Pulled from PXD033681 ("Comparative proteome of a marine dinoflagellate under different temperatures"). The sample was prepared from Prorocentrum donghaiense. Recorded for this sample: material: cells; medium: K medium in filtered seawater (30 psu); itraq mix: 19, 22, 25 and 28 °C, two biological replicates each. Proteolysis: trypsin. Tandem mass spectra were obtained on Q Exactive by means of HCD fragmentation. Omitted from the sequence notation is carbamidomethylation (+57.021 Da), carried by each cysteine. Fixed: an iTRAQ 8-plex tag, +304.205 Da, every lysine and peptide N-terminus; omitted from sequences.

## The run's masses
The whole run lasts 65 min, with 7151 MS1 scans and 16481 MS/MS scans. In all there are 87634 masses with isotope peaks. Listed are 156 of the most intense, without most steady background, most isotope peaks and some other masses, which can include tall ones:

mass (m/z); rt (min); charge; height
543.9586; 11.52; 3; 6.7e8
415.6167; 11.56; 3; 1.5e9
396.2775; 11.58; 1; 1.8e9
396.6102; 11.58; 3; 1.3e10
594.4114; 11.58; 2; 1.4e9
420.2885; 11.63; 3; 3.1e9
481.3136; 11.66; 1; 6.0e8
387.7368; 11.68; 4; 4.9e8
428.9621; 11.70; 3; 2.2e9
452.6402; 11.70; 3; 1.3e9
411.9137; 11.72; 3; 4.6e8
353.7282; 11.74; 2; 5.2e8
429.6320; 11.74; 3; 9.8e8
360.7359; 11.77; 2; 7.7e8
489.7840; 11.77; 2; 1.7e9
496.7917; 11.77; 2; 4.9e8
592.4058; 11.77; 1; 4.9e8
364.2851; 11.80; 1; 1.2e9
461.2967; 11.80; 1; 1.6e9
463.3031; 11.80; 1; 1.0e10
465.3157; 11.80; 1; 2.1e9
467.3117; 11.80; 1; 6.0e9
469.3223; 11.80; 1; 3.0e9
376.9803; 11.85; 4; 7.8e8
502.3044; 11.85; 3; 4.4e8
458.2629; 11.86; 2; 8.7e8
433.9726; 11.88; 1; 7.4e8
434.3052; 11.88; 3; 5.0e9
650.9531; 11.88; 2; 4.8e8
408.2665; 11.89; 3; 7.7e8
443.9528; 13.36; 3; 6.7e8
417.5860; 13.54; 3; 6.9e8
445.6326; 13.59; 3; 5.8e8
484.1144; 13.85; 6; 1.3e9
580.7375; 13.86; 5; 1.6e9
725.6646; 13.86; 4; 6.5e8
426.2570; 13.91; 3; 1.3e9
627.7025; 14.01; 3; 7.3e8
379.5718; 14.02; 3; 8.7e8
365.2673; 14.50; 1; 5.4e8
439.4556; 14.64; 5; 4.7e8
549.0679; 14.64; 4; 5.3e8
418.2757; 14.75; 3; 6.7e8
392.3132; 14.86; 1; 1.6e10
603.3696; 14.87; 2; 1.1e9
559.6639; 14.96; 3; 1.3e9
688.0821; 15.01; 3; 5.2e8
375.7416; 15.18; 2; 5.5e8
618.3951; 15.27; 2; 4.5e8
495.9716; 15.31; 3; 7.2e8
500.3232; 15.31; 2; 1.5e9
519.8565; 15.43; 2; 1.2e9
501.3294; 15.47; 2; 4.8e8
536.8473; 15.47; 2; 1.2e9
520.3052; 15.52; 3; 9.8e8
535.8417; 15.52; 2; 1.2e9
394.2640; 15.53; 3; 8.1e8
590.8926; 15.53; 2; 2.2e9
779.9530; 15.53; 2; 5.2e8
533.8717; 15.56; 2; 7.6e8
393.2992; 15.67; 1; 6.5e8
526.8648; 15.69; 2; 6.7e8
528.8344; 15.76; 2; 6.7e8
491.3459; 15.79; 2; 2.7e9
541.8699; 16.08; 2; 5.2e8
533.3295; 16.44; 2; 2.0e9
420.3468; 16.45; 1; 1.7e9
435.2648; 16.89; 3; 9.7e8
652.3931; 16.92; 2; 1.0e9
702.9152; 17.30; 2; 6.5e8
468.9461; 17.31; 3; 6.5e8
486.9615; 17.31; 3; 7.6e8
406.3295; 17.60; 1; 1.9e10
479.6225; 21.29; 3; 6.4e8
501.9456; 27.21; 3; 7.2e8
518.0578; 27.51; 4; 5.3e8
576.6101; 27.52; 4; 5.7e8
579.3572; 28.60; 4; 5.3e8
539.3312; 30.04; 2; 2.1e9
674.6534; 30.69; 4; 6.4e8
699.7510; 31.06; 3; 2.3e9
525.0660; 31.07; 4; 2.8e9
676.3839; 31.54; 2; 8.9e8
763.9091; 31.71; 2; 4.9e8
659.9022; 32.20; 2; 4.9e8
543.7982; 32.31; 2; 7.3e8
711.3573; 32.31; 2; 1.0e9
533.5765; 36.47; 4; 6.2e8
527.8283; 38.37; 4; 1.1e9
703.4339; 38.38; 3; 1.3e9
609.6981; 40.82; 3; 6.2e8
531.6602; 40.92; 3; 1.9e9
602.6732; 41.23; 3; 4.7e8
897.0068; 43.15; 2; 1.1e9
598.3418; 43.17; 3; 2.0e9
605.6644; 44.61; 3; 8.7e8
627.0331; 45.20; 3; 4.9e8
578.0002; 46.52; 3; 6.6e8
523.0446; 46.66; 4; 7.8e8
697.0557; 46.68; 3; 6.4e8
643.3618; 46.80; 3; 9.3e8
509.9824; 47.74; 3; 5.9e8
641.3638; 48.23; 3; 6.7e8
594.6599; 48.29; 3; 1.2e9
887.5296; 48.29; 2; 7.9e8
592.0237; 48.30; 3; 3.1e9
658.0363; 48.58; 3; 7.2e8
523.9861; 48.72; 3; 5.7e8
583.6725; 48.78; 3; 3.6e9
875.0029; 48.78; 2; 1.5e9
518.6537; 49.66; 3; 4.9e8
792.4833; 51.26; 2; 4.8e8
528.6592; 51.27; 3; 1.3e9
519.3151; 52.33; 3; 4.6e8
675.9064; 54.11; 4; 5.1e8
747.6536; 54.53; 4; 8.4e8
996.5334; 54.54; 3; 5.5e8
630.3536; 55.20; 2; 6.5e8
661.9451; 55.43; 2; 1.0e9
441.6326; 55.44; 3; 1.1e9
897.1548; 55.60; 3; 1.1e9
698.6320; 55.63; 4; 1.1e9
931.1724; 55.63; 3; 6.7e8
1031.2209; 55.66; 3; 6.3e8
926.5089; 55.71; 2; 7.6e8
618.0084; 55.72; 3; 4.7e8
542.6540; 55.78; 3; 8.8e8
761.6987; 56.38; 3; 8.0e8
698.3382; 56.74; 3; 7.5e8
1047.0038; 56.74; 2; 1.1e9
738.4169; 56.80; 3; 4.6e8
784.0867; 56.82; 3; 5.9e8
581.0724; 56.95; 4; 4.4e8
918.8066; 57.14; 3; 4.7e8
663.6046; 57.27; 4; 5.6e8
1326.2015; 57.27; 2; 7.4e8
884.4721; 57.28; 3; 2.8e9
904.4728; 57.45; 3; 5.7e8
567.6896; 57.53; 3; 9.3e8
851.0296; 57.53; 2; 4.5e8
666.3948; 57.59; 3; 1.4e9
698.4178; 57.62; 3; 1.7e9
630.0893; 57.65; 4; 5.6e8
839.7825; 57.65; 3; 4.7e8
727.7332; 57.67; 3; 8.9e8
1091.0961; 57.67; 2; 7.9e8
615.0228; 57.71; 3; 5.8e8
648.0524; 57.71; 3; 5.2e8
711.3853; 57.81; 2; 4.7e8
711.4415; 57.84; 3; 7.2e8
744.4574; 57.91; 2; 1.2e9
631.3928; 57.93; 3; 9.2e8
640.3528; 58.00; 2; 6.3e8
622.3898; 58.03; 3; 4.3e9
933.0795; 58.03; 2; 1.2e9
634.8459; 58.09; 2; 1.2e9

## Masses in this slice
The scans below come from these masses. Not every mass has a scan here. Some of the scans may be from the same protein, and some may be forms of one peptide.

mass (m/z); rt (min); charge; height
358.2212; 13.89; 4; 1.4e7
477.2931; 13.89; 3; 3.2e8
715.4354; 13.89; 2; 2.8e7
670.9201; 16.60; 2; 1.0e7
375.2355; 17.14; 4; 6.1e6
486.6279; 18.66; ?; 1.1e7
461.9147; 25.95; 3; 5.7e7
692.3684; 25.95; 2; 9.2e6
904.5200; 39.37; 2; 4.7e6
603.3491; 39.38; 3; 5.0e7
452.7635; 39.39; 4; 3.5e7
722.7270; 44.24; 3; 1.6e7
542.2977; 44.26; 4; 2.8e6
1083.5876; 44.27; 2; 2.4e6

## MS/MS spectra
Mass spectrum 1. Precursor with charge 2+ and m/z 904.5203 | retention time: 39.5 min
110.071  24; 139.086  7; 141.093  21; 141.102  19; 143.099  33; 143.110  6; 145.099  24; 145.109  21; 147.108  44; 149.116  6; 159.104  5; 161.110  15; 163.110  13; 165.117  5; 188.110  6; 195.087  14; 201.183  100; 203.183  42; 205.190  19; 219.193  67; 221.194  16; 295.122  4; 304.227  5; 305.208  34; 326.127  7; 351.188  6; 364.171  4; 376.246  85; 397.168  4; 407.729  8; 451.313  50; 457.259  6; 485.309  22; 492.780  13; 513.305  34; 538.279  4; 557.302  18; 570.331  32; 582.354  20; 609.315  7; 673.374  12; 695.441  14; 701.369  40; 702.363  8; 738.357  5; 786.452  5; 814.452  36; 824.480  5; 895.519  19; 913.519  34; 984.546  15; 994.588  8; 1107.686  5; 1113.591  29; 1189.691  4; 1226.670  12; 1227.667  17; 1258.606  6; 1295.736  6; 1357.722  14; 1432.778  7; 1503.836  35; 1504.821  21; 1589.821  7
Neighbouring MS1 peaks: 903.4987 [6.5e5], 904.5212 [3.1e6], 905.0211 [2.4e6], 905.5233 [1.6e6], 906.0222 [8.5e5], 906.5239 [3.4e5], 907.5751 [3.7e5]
Peaks accounted for: 451.313 (y1 +K), 582.354 (y2 +M), 695.441 (y3 +I), 824.480 (y4 +E), 895.519 (y5 +A), 994.588 (y6 +V), 1107.686 (y7 +I), 1295.736 (y9 +GM), 1432.778 (y10 +H), 376.246 (b1 +A), 513.305 (b2 +H), 570.331 (b3 +G), 701.369 (b4 +M), 814.452 (b5 +I), 407.729 (b5^2), 913.519 (b6 +V), 457.259 (b6^2), 984.546 (b7 +A), 492.780 (b7^2), 1113.591 (b8 +E), 557.302 (b8^2), 1226.670 (b9 +I), 1357.722 (b10 +M), 485.309 (a2), 673.374 (a4), 786.452 (a5), 195.087 (internal HG), 326.127 (internal HGM), 110.071 (immonium H), 1227.667 (b9 isotope)
Rank 1: AHGMIVAEIMK (prob. 99%)

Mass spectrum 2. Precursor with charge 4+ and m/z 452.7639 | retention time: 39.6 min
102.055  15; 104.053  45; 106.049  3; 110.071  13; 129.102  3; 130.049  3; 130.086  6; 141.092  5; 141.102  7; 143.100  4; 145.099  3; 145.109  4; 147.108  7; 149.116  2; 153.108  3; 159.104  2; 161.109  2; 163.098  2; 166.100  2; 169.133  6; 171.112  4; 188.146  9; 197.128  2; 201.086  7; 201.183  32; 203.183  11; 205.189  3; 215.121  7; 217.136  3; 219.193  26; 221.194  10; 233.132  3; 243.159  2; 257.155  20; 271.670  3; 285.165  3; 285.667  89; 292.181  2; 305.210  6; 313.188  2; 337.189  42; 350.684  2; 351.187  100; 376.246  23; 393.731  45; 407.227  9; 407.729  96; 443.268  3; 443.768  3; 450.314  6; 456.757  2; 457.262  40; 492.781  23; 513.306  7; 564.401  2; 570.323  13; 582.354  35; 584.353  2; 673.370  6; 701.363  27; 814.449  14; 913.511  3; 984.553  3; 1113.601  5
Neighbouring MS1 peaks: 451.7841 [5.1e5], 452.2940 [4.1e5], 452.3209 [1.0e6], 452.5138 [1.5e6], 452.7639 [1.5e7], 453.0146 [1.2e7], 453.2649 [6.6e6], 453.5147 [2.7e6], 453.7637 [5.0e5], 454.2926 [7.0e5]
Same neutral mass as scan 1, in a different charge state and at about the same time. Recurring here: scan 1's b5, b5^2, b6, b6^2, b7, b7^2, b8 and y2.
Peaks accounted for: 582.354 (y2 +MK), 376.246 (b1 +A), 513.306 (b2 +H), 257.155 (b2^2), 570.323 (b3 +G), 285.667 (b3^2), 701.363 (b4 +M), 351.187 (b4^2), 814.449 (b5 +I), 407.729 (b5^2), 913.511 (b6 +V), 457.262 (b6^2), 984.553 (b7 +A), 492.781 (b7^2), 1113.601 (b8 +E), 673.370 (a4), 171.112 (internal VA), 201.086 (internal AE), 102.055 (immonium E), 104.053 (immonium M), 110.071 (immonium H), 305.210 (tag ion)
Rank 1: AHGMIVAEIMK (prob. 99%)

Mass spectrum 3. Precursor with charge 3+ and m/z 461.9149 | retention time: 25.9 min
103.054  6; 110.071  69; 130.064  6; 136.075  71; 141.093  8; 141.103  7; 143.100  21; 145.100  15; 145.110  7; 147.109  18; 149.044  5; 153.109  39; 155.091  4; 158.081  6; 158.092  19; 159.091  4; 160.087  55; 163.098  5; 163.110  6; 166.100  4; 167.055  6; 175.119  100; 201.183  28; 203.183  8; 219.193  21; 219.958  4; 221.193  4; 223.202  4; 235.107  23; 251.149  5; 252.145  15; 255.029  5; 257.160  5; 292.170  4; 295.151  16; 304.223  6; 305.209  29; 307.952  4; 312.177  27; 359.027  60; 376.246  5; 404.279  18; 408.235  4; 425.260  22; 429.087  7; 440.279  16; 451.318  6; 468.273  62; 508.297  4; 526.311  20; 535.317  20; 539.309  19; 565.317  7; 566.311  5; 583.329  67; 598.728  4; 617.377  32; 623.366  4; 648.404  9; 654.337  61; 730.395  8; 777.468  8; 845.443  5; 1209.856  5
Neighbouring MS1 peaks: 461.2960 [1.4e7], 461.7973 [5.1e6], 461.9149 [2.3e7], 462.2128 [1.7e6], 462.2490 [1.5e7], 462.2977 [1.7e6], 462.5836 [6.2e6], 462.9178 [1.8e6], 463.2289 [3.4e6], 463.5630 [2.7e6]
Peaks accounted for: 175.119 (y1 +R), 312.177 (y2 +H), 425.260 (y3 +L), 526.311 (y4 +T), 583.329 (y5 +G), 292.170 (y5^2), 730.395 (y6 +F), 468.273 (b1 +Y), 539.309 (b2 +A), 654.337 (b3 +D), 158.092 (y1-17), 295.151 (y2-17), 408.235 (y3-17), 508.297 (y4-18), 565.317 (y5-18), 566.311 (y5-17), 440.279 (a1), 251.149 (internal LH), 110.071 (immonium H), 136.075 (immonium Y)
Rank 1: YADFGTLHR (prob. 99%)

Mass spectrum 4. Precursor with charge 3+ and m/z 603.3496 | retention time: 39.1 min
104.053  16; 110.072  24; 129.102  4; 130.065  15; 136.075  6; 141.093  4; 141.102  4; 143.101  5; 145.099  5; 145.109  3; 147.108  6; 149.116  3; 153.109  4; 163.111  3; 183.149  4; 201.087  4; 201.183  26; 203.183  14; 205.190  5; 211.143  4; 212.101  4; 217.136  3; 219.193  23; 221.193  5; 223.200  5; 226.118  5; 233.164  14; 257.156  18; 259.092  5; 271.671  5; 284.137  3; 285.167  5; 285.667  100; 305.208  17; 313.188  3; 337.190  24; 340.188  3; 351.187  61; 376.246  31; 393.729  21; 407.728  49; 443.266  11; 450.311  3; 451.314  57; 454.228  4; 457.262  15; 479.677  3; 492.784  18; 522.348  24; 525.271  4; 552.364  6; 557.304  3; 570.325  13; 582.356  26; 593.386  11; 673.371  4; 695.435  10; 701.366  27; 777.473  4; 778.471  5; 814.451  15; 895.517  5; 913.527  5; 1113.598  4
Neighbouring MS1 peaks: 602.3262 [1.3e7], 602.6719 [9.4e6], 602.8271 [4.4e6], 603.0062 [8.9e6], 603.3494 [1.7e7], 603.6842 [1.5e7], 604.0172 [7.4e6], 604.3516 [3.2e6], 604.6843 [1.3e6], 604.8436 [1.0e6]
Same neutral mass as scan 2, at another charge. Shared peaks include scan 2's b4^2, b5, b5^2, b6, b6^2, b7^2, b8 and y2.
Peaks accounted for: 451.314 (y1 +K), 582.356 (y2 +M), 695.435 (y3 +I), 895.517 (y5 +AE), 376.246 (b1 +A), 257.156 (b2^2 +H), 570.325 (b3 +G), 285.667 (b3^2), 701.366 (b4 +M), 351.187 (b4^2), 814.451 (b5 +I), 407.728 (b5^2), 913.527 (b6 +V), 457.262 (b6^2), 492.784 (b7^2 +A), 1113.598 (b8 +E), 557.304 (b8^2), 673.371 (a4), 201.087 (internal AE), 104.053 (immonium M), 110.072 (immonium H), 305.208 (tag ion)
Rank 1: AHGMIVAEIMK (prob. 99%)

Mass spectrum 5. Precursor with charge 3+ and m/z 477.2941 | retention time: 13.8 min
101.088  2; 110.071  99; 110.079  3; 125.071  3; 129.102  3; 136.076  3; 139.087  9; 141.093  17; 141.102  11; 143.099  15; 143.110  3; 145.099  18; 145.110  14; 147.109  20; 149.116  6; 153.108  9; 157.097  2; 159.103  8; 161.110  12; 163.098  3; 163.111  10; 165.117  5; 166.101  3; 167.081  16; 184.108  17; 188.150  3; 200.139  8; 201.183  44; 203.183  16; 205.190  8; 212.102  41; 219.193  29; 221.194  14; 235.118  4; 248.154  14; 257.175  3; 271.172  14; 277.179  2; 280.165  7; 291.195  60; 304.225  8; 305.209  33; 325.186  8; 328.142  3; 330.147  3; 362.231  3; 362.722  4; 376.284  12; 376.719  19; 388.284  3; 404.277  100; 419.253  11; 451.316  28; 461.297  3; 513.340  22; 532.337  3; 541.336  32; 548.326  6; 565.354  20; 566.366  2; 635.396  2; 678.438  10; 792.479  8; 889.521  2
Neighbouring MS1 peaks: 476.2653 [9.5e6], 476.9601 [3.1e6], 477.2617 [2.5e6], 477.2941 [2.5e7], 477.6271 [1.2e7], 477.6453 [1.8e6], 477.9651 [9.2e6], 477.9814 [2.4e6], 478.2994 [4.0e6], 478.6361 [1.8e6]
Peaks accounted for: 451.316 (y1 +K), 565.354 (y2 +N), 678.438 (y3 +L), 792.479 (y4 +N), 889.521 (y5 +P), 404.277 (b1 +V), 541.336 (b2 +H), 271.172 (b2^2), 376.719 (b4^2 +PN), 548.326 (y2-17), 376.284 (a1), 513.340 (a2), 184.108 (internal PN-28), 212.102 (internal PN), 235.118 (internal HP), 325.186 (internal PNL), 110.071 (immonium H), 305.209 (tag ion)
Rank 1: VHPNLNK (prob. 99%)

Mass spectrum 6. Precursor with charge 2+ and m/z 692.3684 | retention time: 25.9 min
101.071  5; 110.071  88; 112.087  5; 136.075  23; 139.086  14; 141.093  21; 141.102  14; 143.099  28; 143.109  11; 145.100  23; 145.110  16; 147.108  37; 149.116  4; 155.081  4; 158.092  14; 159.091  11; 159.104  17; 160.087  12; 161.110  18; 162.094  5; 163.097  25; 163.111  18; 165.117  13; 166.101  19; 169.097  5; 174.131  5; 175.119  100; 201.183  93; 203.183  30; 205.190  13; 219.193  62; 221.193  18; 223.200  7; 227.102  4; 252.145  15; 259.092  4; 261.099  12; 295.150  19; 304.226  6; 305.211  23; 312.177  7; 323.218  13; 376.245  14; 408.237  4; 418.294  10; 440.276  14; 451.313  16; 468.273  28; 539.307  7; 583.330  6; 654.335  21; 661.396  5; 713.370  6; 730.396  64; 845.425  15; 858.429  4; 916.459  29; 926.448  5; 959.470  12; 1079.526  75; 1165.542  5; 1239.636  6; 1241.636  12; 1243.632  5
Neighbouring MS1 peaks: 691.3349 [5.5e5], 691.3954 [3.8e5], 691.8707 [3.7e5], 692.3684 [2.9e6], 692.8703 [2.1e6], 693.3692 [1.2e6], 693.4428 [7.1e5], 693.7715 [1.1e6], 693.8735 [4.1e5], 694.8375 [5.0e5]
The same neutral mass as scan 3, in a different charge state and at about the same time. Shared peaks include that scan's b1, b2, b3, y1, y2, y5 and y6.
Peaks accounted for: 175.119 (y1 +R), 312.177 (y2 +H), 583.330 (y5 +GTL), 730.396 (y6 +F), 845.425 (y7 +D), 916.459 (y8 +A), 468.273 (b1 +Y), 539.307 (b2 +A), 654.335 (b3 +D), 858.429 (b5 +FG), 959.470 (b6 +T), 158.092 (y1-17), 295.150 (y2-17), 408.237 (y3-17), 713.370 (y6-17), 440.276 (a1), 110.071 (immonium H), 112.087 (immonium R-17), 136.075 (immonium Y), 305.211 (tag ion)
Rank 1: YADFGTLHR (prob. 99%)

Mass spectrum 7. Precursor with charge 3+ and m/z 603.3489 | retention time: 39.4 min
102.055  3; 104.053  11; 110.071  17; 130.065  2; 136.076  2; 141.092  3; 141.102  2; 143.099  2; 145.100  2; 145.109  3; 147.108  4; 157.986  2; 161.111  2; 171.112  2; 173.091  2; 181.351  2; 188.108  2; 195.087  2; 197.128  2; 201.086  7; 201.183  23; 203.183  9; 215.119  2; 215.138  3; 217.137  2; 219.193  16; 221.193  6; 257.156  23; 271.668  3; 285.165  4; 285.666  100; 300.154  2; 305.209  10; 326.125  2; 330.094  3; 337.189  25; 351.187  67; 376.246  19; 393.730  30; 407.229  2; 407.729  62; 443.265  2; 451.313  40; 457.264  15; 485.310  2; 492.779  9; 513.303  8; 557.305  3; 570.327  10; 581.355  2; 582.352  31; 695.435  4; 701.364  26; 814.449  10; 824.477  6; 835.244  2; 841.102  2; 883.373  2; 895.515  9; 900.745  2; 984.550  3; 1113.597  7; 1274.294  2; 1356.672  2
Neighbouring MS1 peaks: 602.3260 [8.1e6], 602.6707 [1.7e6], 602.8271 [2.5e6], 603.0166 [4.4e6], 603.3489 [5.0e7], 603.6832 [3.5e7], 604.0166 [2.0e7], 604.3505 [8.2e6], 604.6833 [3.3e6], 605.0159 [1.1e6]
The same neutral mass as scan 1, in a different charge state and at about the same time. Shared peaks include scan 1's b7^2, b8, b8^2, y1, y2, y3, y4 and y5.
Peaks accounted for: 451.313 (y1 +K), 582.352 (y2 +M), 695.435 (y3 +I), 824.477 (y4 +E), 895.515 (y5 +A), 376.246 (b1 +A), 513.303 (b2 +H), 257.156 (b2^2), 570.327 (b3 +G), 285.666 (b3^2), 701.364 (b4 +M), 351.187 (b4^2), 814.449 (b5 +I), 407.729 (b5^2), 457.264 (b6^2 +V), 984.550 (b7 +A), 492.779 (b7^2), 1113.597 (b8 +E), 557.305 (b8^2), 485.310 (a2), 171.112 (internal VA), 173.091 (internal AE-28), 195.087 (internal HG), 201.086 (internal AE), 300.154 (internal VAE), 326.125 (internal HGM), 102.055 (immonium E), 104.053 (immonium M), 110.071 (immonium H), 305.209 (tag ion)
Rank 1: AHGMIVAEIMK (prob. 99%)

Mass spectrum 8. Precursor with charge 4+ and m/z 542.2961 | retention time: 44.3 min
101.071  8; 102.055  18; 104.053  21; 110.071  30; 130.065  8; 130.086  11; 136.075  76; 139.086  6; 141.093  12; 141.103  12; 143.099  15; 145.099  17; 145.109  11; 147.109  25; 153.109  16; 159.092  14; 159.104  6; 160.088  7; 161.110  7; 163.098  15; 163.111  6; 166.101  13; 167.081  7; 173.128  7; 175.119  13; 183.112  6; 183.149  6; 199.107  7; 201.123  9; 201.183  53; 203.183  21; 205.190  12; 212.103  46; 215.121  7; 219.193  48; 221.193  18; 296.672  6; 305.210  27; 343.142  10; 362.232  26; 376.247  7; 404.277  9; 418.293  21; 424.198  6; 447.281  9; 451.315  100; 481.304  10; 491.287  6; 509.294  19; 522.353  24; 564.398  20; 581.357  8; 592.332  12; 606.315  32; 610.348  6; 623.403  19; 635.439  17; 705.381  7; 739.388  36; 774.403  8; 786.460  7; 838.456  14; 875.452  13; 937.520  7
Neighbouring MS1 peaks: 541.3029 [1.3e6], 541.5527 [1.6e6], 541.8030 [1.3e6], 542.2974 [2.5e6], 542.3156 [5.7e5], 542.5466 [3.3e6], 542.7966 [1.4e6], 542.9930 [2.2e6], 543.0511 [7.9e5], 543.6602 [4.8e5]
Peaks accounted for: 451.315 (y1 +K), 522.353 (y2 +A), 623.403 (y3 +T), 786.460 (y4 +Y), 362.232 (b1 +G), 509.294 (b2 +F), 610.348 (b3 +T), 739.388 (b4 +E), 838.456 (b5 +V), 937.520 (b6 +V), 606.315 (y8-18^2), 705.381 (y10-18^2), 491.287 (b2-18), 592.332 (b3-18), 481.304 (a2), 343.142 (internal PNM), 102.055 (immonium E), 104.053 (immonium M), 136.075 (immonium Y), 305.210 (tag ion)
Rank 1: GFTEVVTPNMYTAK (prob. 99%)

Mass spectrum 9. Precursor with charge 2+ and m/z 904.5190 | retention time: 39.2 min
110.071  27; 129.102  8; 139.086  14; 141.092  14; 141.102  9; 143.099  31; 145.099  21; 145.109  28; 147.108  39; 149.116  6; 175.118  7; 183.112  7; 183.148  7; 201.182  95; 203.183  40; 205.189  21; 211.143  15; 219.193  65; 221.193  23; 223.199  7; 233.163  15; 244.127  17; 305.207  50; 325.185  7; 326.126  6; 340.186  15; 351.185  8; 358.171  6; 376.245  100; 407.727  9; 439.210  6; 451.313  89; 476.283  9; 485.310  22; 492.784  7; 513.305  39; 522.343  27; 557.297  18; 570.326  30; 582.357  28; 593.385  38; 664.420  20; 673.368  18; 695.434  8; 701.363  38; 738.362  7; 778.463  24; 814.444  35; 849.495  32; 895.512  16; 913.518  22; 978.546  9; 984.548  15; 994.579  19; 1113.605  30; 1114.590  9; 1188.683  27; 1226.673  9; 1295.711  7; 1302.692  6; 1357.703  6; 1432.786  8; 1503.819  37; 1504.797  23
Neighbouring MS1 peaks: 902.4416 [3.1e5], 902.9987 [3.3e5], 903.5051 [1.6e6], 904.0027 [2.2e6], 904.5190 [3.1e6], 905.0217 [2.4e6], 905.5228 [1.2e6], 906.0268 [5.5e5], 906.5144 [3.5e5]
The same neutral mass as scan 7, in a different charge state and at about the same time. Recurring here: scan 7's b7, b7^2, b8, b8^2, y1, y2, y3 and y5.
Peaks accounted for: 451.313 (y1 +K), 582.357 (y2 +M), 695.434 (y3 +I), 895.512 (y5 +AE), 994.579 (y6 +V), 1295.711 (y9 +GMI), 1432.786 (y10 +H), 376.245 (b1 +A), 513.305 (b2 +H), 570.326 (b3 +G), 701.363 (b4 +M), 814.444 (b5 +I), 407.727 (b5^2), 913.518 (b6 +V), 984.548 (b7 +A), 492.784 (b7^2), 1113.605 (b8 +E), 557.297 (b8^2), 1226.673 (b9 +I), 1357.703 (b10 +M), 485.310 (a2), 673.368 (a4), 326.126 (internal HGM), 439.210 (internal HGMI), 110.071 (immonium H), 305.207 (tag ion)
Rank 1: AHGMIVAEIMK (prob. 99%)

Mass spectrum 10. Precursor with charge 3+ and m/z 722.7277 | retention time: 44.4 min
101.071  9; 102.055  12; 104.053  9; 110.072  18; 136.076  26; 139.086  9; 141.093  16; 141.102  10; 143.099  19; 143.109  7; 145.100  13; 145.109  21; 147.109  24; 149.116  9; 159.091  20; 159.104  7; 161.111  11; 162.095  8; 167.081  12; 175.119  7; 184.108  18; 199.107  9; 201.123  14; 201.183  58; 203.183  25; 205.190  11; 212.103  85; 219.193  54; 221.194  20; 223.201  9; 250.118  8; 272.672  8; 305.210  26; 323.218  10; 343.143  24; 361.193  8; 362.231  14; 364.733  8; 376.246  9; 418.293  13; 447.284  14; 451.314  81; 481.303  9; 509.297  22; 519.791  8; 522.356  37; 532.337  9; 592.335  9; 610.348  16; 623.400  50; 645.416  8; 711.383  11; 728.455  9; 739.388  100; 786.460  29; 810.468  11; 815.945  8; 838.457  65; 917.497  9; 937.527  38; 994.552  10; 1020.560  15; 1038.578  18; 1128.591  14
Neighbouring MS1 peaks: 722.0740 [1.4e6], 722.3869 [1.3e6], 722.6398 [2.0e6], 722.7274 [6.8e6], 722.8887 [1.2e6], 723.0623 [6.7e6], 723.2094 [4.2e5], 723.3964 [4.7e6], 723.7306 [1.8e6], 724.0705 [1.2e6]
Same neutral mass as scan 8, in a different charge state and at about the same time. Recurring here: scan 8's b3, b4, b5, b6, y1, y2, y3 and y4.
Peaks accounted for: 451.314 (y1 +K), 522.356 (y2 +A), 623.400 (y3 +T), 786.460 (y4 +Y), 917.497 (y5 +M), 1128.591 (y7 +PN), 362.231 (b1 +G), 509.297 (b2 +F), 610.348 (b3 +T), 739.388 (b4 +E), 838.457 (b5 +V), 937.527 (b6 +V), 1038.578 (b7 +T), 592.335 (b3-18), 1020.560 (b7-18), 481.303 (a2), 184.108 (internal PN-28), 199.107 (internal TP), 201.123 (internal VT), 212.103 (internal PN), 343.143 (internal PNM), 102.055 (immonium E), 104.053 (immonium M), 136.076 (immonium Y), 305.210 (tag ion)
Rank 1: GFTEVVTPNMYTAK (prob. 99%)

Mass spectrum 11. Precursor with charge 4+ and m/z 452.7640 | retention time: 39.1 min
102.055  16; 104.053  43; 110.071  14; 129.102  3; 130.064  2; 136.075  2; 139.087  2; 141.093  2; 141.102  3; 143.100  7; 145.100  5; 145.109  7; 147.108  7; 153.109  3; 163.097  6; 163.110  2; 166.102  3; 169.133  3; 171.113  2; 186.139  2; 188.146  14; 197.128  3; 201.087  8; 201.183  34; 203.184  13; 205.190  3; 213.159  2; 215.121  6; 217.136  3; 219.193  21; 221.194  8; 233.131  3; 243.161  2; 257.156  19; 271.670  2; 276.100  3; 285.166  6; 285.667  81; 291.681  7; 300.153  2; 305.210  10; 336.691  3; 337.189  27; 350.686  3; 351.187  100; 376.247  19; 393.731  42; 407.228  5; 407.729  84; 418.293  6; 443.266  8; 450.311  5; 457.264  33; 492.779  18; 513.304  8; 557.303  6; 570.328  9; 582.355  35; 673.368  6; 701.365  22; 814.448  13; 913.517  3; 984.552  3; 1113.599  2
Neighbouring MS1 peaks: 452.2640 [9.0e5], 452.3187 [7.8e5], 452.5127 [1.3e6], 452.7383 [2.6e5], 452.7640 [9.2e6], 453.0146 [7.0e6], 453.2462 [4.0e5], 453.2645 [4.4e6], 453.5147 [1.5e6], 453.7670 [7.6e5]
The same neutral mass as scan 4, at another charge and at about the same time. Shared peaks include that scan's b5, b5^2, b6, b6^2, b7^2, b8, b8^2 and y2.
Peaks accounted for: 582.355 (y2 +MK), 291.681 (y2^2), 376.247 (b1 +A), 513.304 (b2 +H), 257.156 (b2^2), 570.328 (b3 +G), 285.667 (b3^2), 701.365 (b4 +M), 351.187 (b4^2), 814.448 (b5 +I), 407.729 (b5^2), 913.517 (b6 +V), 457.264 (b6^2), 984.552 (b7 +A), 492.779 (b7^2), 1113.599 (b8 +E), 557.303 (b8^2), 673.368 (a4), 171.113 (internal VA), 201.087 (internal AE), 213.159 (internal IV), 300.153 (internal VAE), 102.055 (immonium E), 104.053 (immonium M), 110.071 (immonium H), 305.210 (tag ion)
Rank 1: AHGMIVAEIMK (prob. 99%)

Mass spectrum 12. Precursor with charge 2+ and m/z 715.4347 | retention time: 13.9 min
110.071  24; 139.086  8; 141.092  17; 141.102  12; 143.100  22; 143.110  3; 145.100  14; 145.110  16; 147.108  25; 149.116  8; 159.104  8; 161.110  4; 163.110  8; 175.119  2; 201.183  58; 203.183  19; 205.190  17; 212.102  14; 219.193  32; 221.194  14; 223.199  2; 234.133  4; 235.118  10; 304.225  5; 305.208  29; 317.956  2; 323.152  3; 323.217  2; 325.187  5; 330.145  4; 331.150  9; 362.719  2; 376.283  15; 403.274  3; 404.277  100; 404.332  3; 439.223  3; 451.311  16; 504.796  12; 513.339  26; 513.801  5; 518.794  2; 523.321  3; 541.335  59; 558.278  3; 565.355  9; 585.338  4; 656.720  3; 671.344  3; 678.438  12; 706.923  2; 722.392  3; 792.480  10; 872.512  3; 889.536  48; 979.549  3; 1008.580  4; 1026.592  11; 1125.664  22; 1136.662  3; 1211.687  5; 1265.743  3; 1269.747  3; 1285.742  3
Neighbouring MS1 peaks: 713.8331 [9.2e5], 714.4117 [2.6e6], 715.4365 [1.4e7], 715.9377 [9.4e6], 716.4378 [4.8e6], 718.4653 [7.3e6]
Same neutral mass as scan 5, in a different charge state and at about the same time. Shared peaks include scan 5's b1, b2, y1, y2, y3, y4 and y5.
Peaks accounted for: 451.311 (y1 +K), 565.355 (y2 +N), 678.438 (y3 +L), 792.480 (y4 +N), 889.536 (y5 +P), 1026.592 (y6 +H), 513.801 (y6^2), 404.277 (b1 +V), 541.335 (b2 +H), 979.549 (b6), 872.512 (y5-17), 523.321 (b2-18), 376.283 (a1), 513.339 (a2), 706.923 (precursor-17^2), 212.102 (internal PN), 235.118 (internal HP), 325.187 (internal PNL), 439.223 (internal PNLN), 110.071 (immonium H), 305.208 (tag ion)
Rank 1: VHPNLNK (prob. 90%)

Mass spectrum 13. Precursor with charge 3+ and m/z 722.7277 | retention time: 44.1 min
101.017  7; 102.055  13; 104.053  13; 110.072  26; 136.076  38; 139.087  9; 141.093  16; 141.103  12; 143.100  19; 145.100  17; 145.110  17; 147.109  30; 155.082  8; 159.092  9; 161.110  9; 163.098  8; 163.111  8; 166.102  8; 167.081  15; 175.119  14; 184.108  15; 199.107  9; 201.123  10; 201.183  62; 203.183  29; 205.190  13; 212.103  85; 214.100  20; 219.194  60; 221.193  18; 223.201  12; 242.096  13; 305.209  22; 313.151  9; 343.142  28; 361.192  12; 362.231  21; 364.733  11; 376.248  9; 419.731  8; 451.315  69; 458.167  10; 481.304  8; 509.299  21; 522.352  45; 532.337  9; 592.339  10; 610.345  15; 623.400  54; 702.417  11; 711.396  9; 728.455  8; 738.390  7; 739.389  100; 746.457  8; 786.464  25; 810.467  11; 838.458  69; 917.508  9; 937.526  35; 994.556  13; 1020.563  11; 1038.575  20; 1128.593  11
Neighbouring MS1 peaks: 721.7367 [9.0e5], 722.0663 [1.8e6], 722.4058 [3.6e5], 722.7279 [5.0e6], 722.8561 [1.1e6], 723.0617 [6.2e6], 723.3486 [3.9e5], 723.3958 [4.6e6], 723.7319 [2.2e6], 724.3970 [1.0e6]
The same precursor as scan 10 and at about the same time. Recurring here: scan 10's b6, b7, y1, y2, y3, y4, y5 and y7.
Peaks accounted for: 451.315 (y1 +K), 522.352 (y2 +A), 623.400 (y3 +T), 786.464 (y4 +Y), 917.508 (y5 +M), 1128.593 (y7 +PN), 362.231 (b1 +G), 509.299 (b2 +F), 610.345 (b3 +T), 739.389 (b4 +E), 838.458 (b5 +V), 937.526 (b6 +V), 1038.575 (b7 +T), 592.339 (b3-18), 1020.563 (b7-18), 481.304 (a2), 711.396 (a4), 810.467 (a5), 184.108 (internal PN-28), 199.107 (internal TP), 201.123 (internal VT), 212.103 (internal PN), 313.151 (internal TPN), 343.142 (internal PNM), 102.055 (immonium E), 104.053 (immonium M), 136.076 (immonium Y), 305.209 (tag ion)
Rank 1: GFTEVVTPNMYTAK (prob. 99%)

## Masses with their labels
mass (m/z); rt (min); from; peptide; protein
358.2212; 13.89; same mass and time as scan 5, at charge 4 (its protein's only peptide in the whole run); VHPNLNK; Coatomer subunit delta (A0ABN9S0V0) (rests on one peptide)
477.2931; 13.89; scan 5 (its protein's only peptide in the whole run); VHPNLNK; Coatomer subunit delta (A0ABN9S0V0) (rests on one peptide)
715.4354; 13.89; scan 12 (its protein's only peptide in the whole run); VHPNLNK; Coatomer subunit delta (A0ABN9S0V0) (rests on one peptide)
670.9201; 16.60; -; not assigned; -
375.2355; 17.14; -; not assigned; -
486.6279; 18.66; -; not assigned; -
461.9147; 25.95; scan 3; YADFGTLHR; threonine--tRNA ligase (A0ABN9WLU0)
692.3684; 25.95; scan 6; YADFGTLHR; threonine--tRNA ligase (A0ABN9WLU0)
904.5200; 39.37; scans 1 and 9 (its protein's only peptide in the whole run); AHGMIVAEIMK; K Homology domain-containing protein (A0ABN9QVL2) (rests on one peptide)
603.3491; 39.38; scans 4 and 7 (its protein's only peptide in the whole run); AHGMIVAEIMK; K Homology domain-containing protein (A0ABN9QVL2) (rests on one peptide)
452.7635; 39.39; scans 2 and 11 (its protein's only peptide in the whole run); AHGMIVAEIMK; K Homology domain-containing protein (A0ABN9QVL2) (rests on one peptide)
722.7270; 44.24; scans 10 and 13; GFTEVVTPNMYTAK; threonine--tRNA ligase (A0ABN9WLU0)
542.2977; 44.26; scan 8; GFTEVVTPNMYTAK; threonine--tRNA ligase (A0ABN9WLU0)
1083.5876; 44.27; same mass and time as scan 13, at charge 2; GFTEVVTPNMYTAK; threonine--tRNA ligase (A0ABN9WLU0)

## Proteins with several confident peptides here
- Scans 3, 6, 8, 10 and 13: 2 peptides of threonine--tRNA ligase (PCOR1329_LOCUS68574, A0ABN9WLU0, Prorocentrum cordatum). These scans cover residues 414-427 and 480-488 of its 915 residues.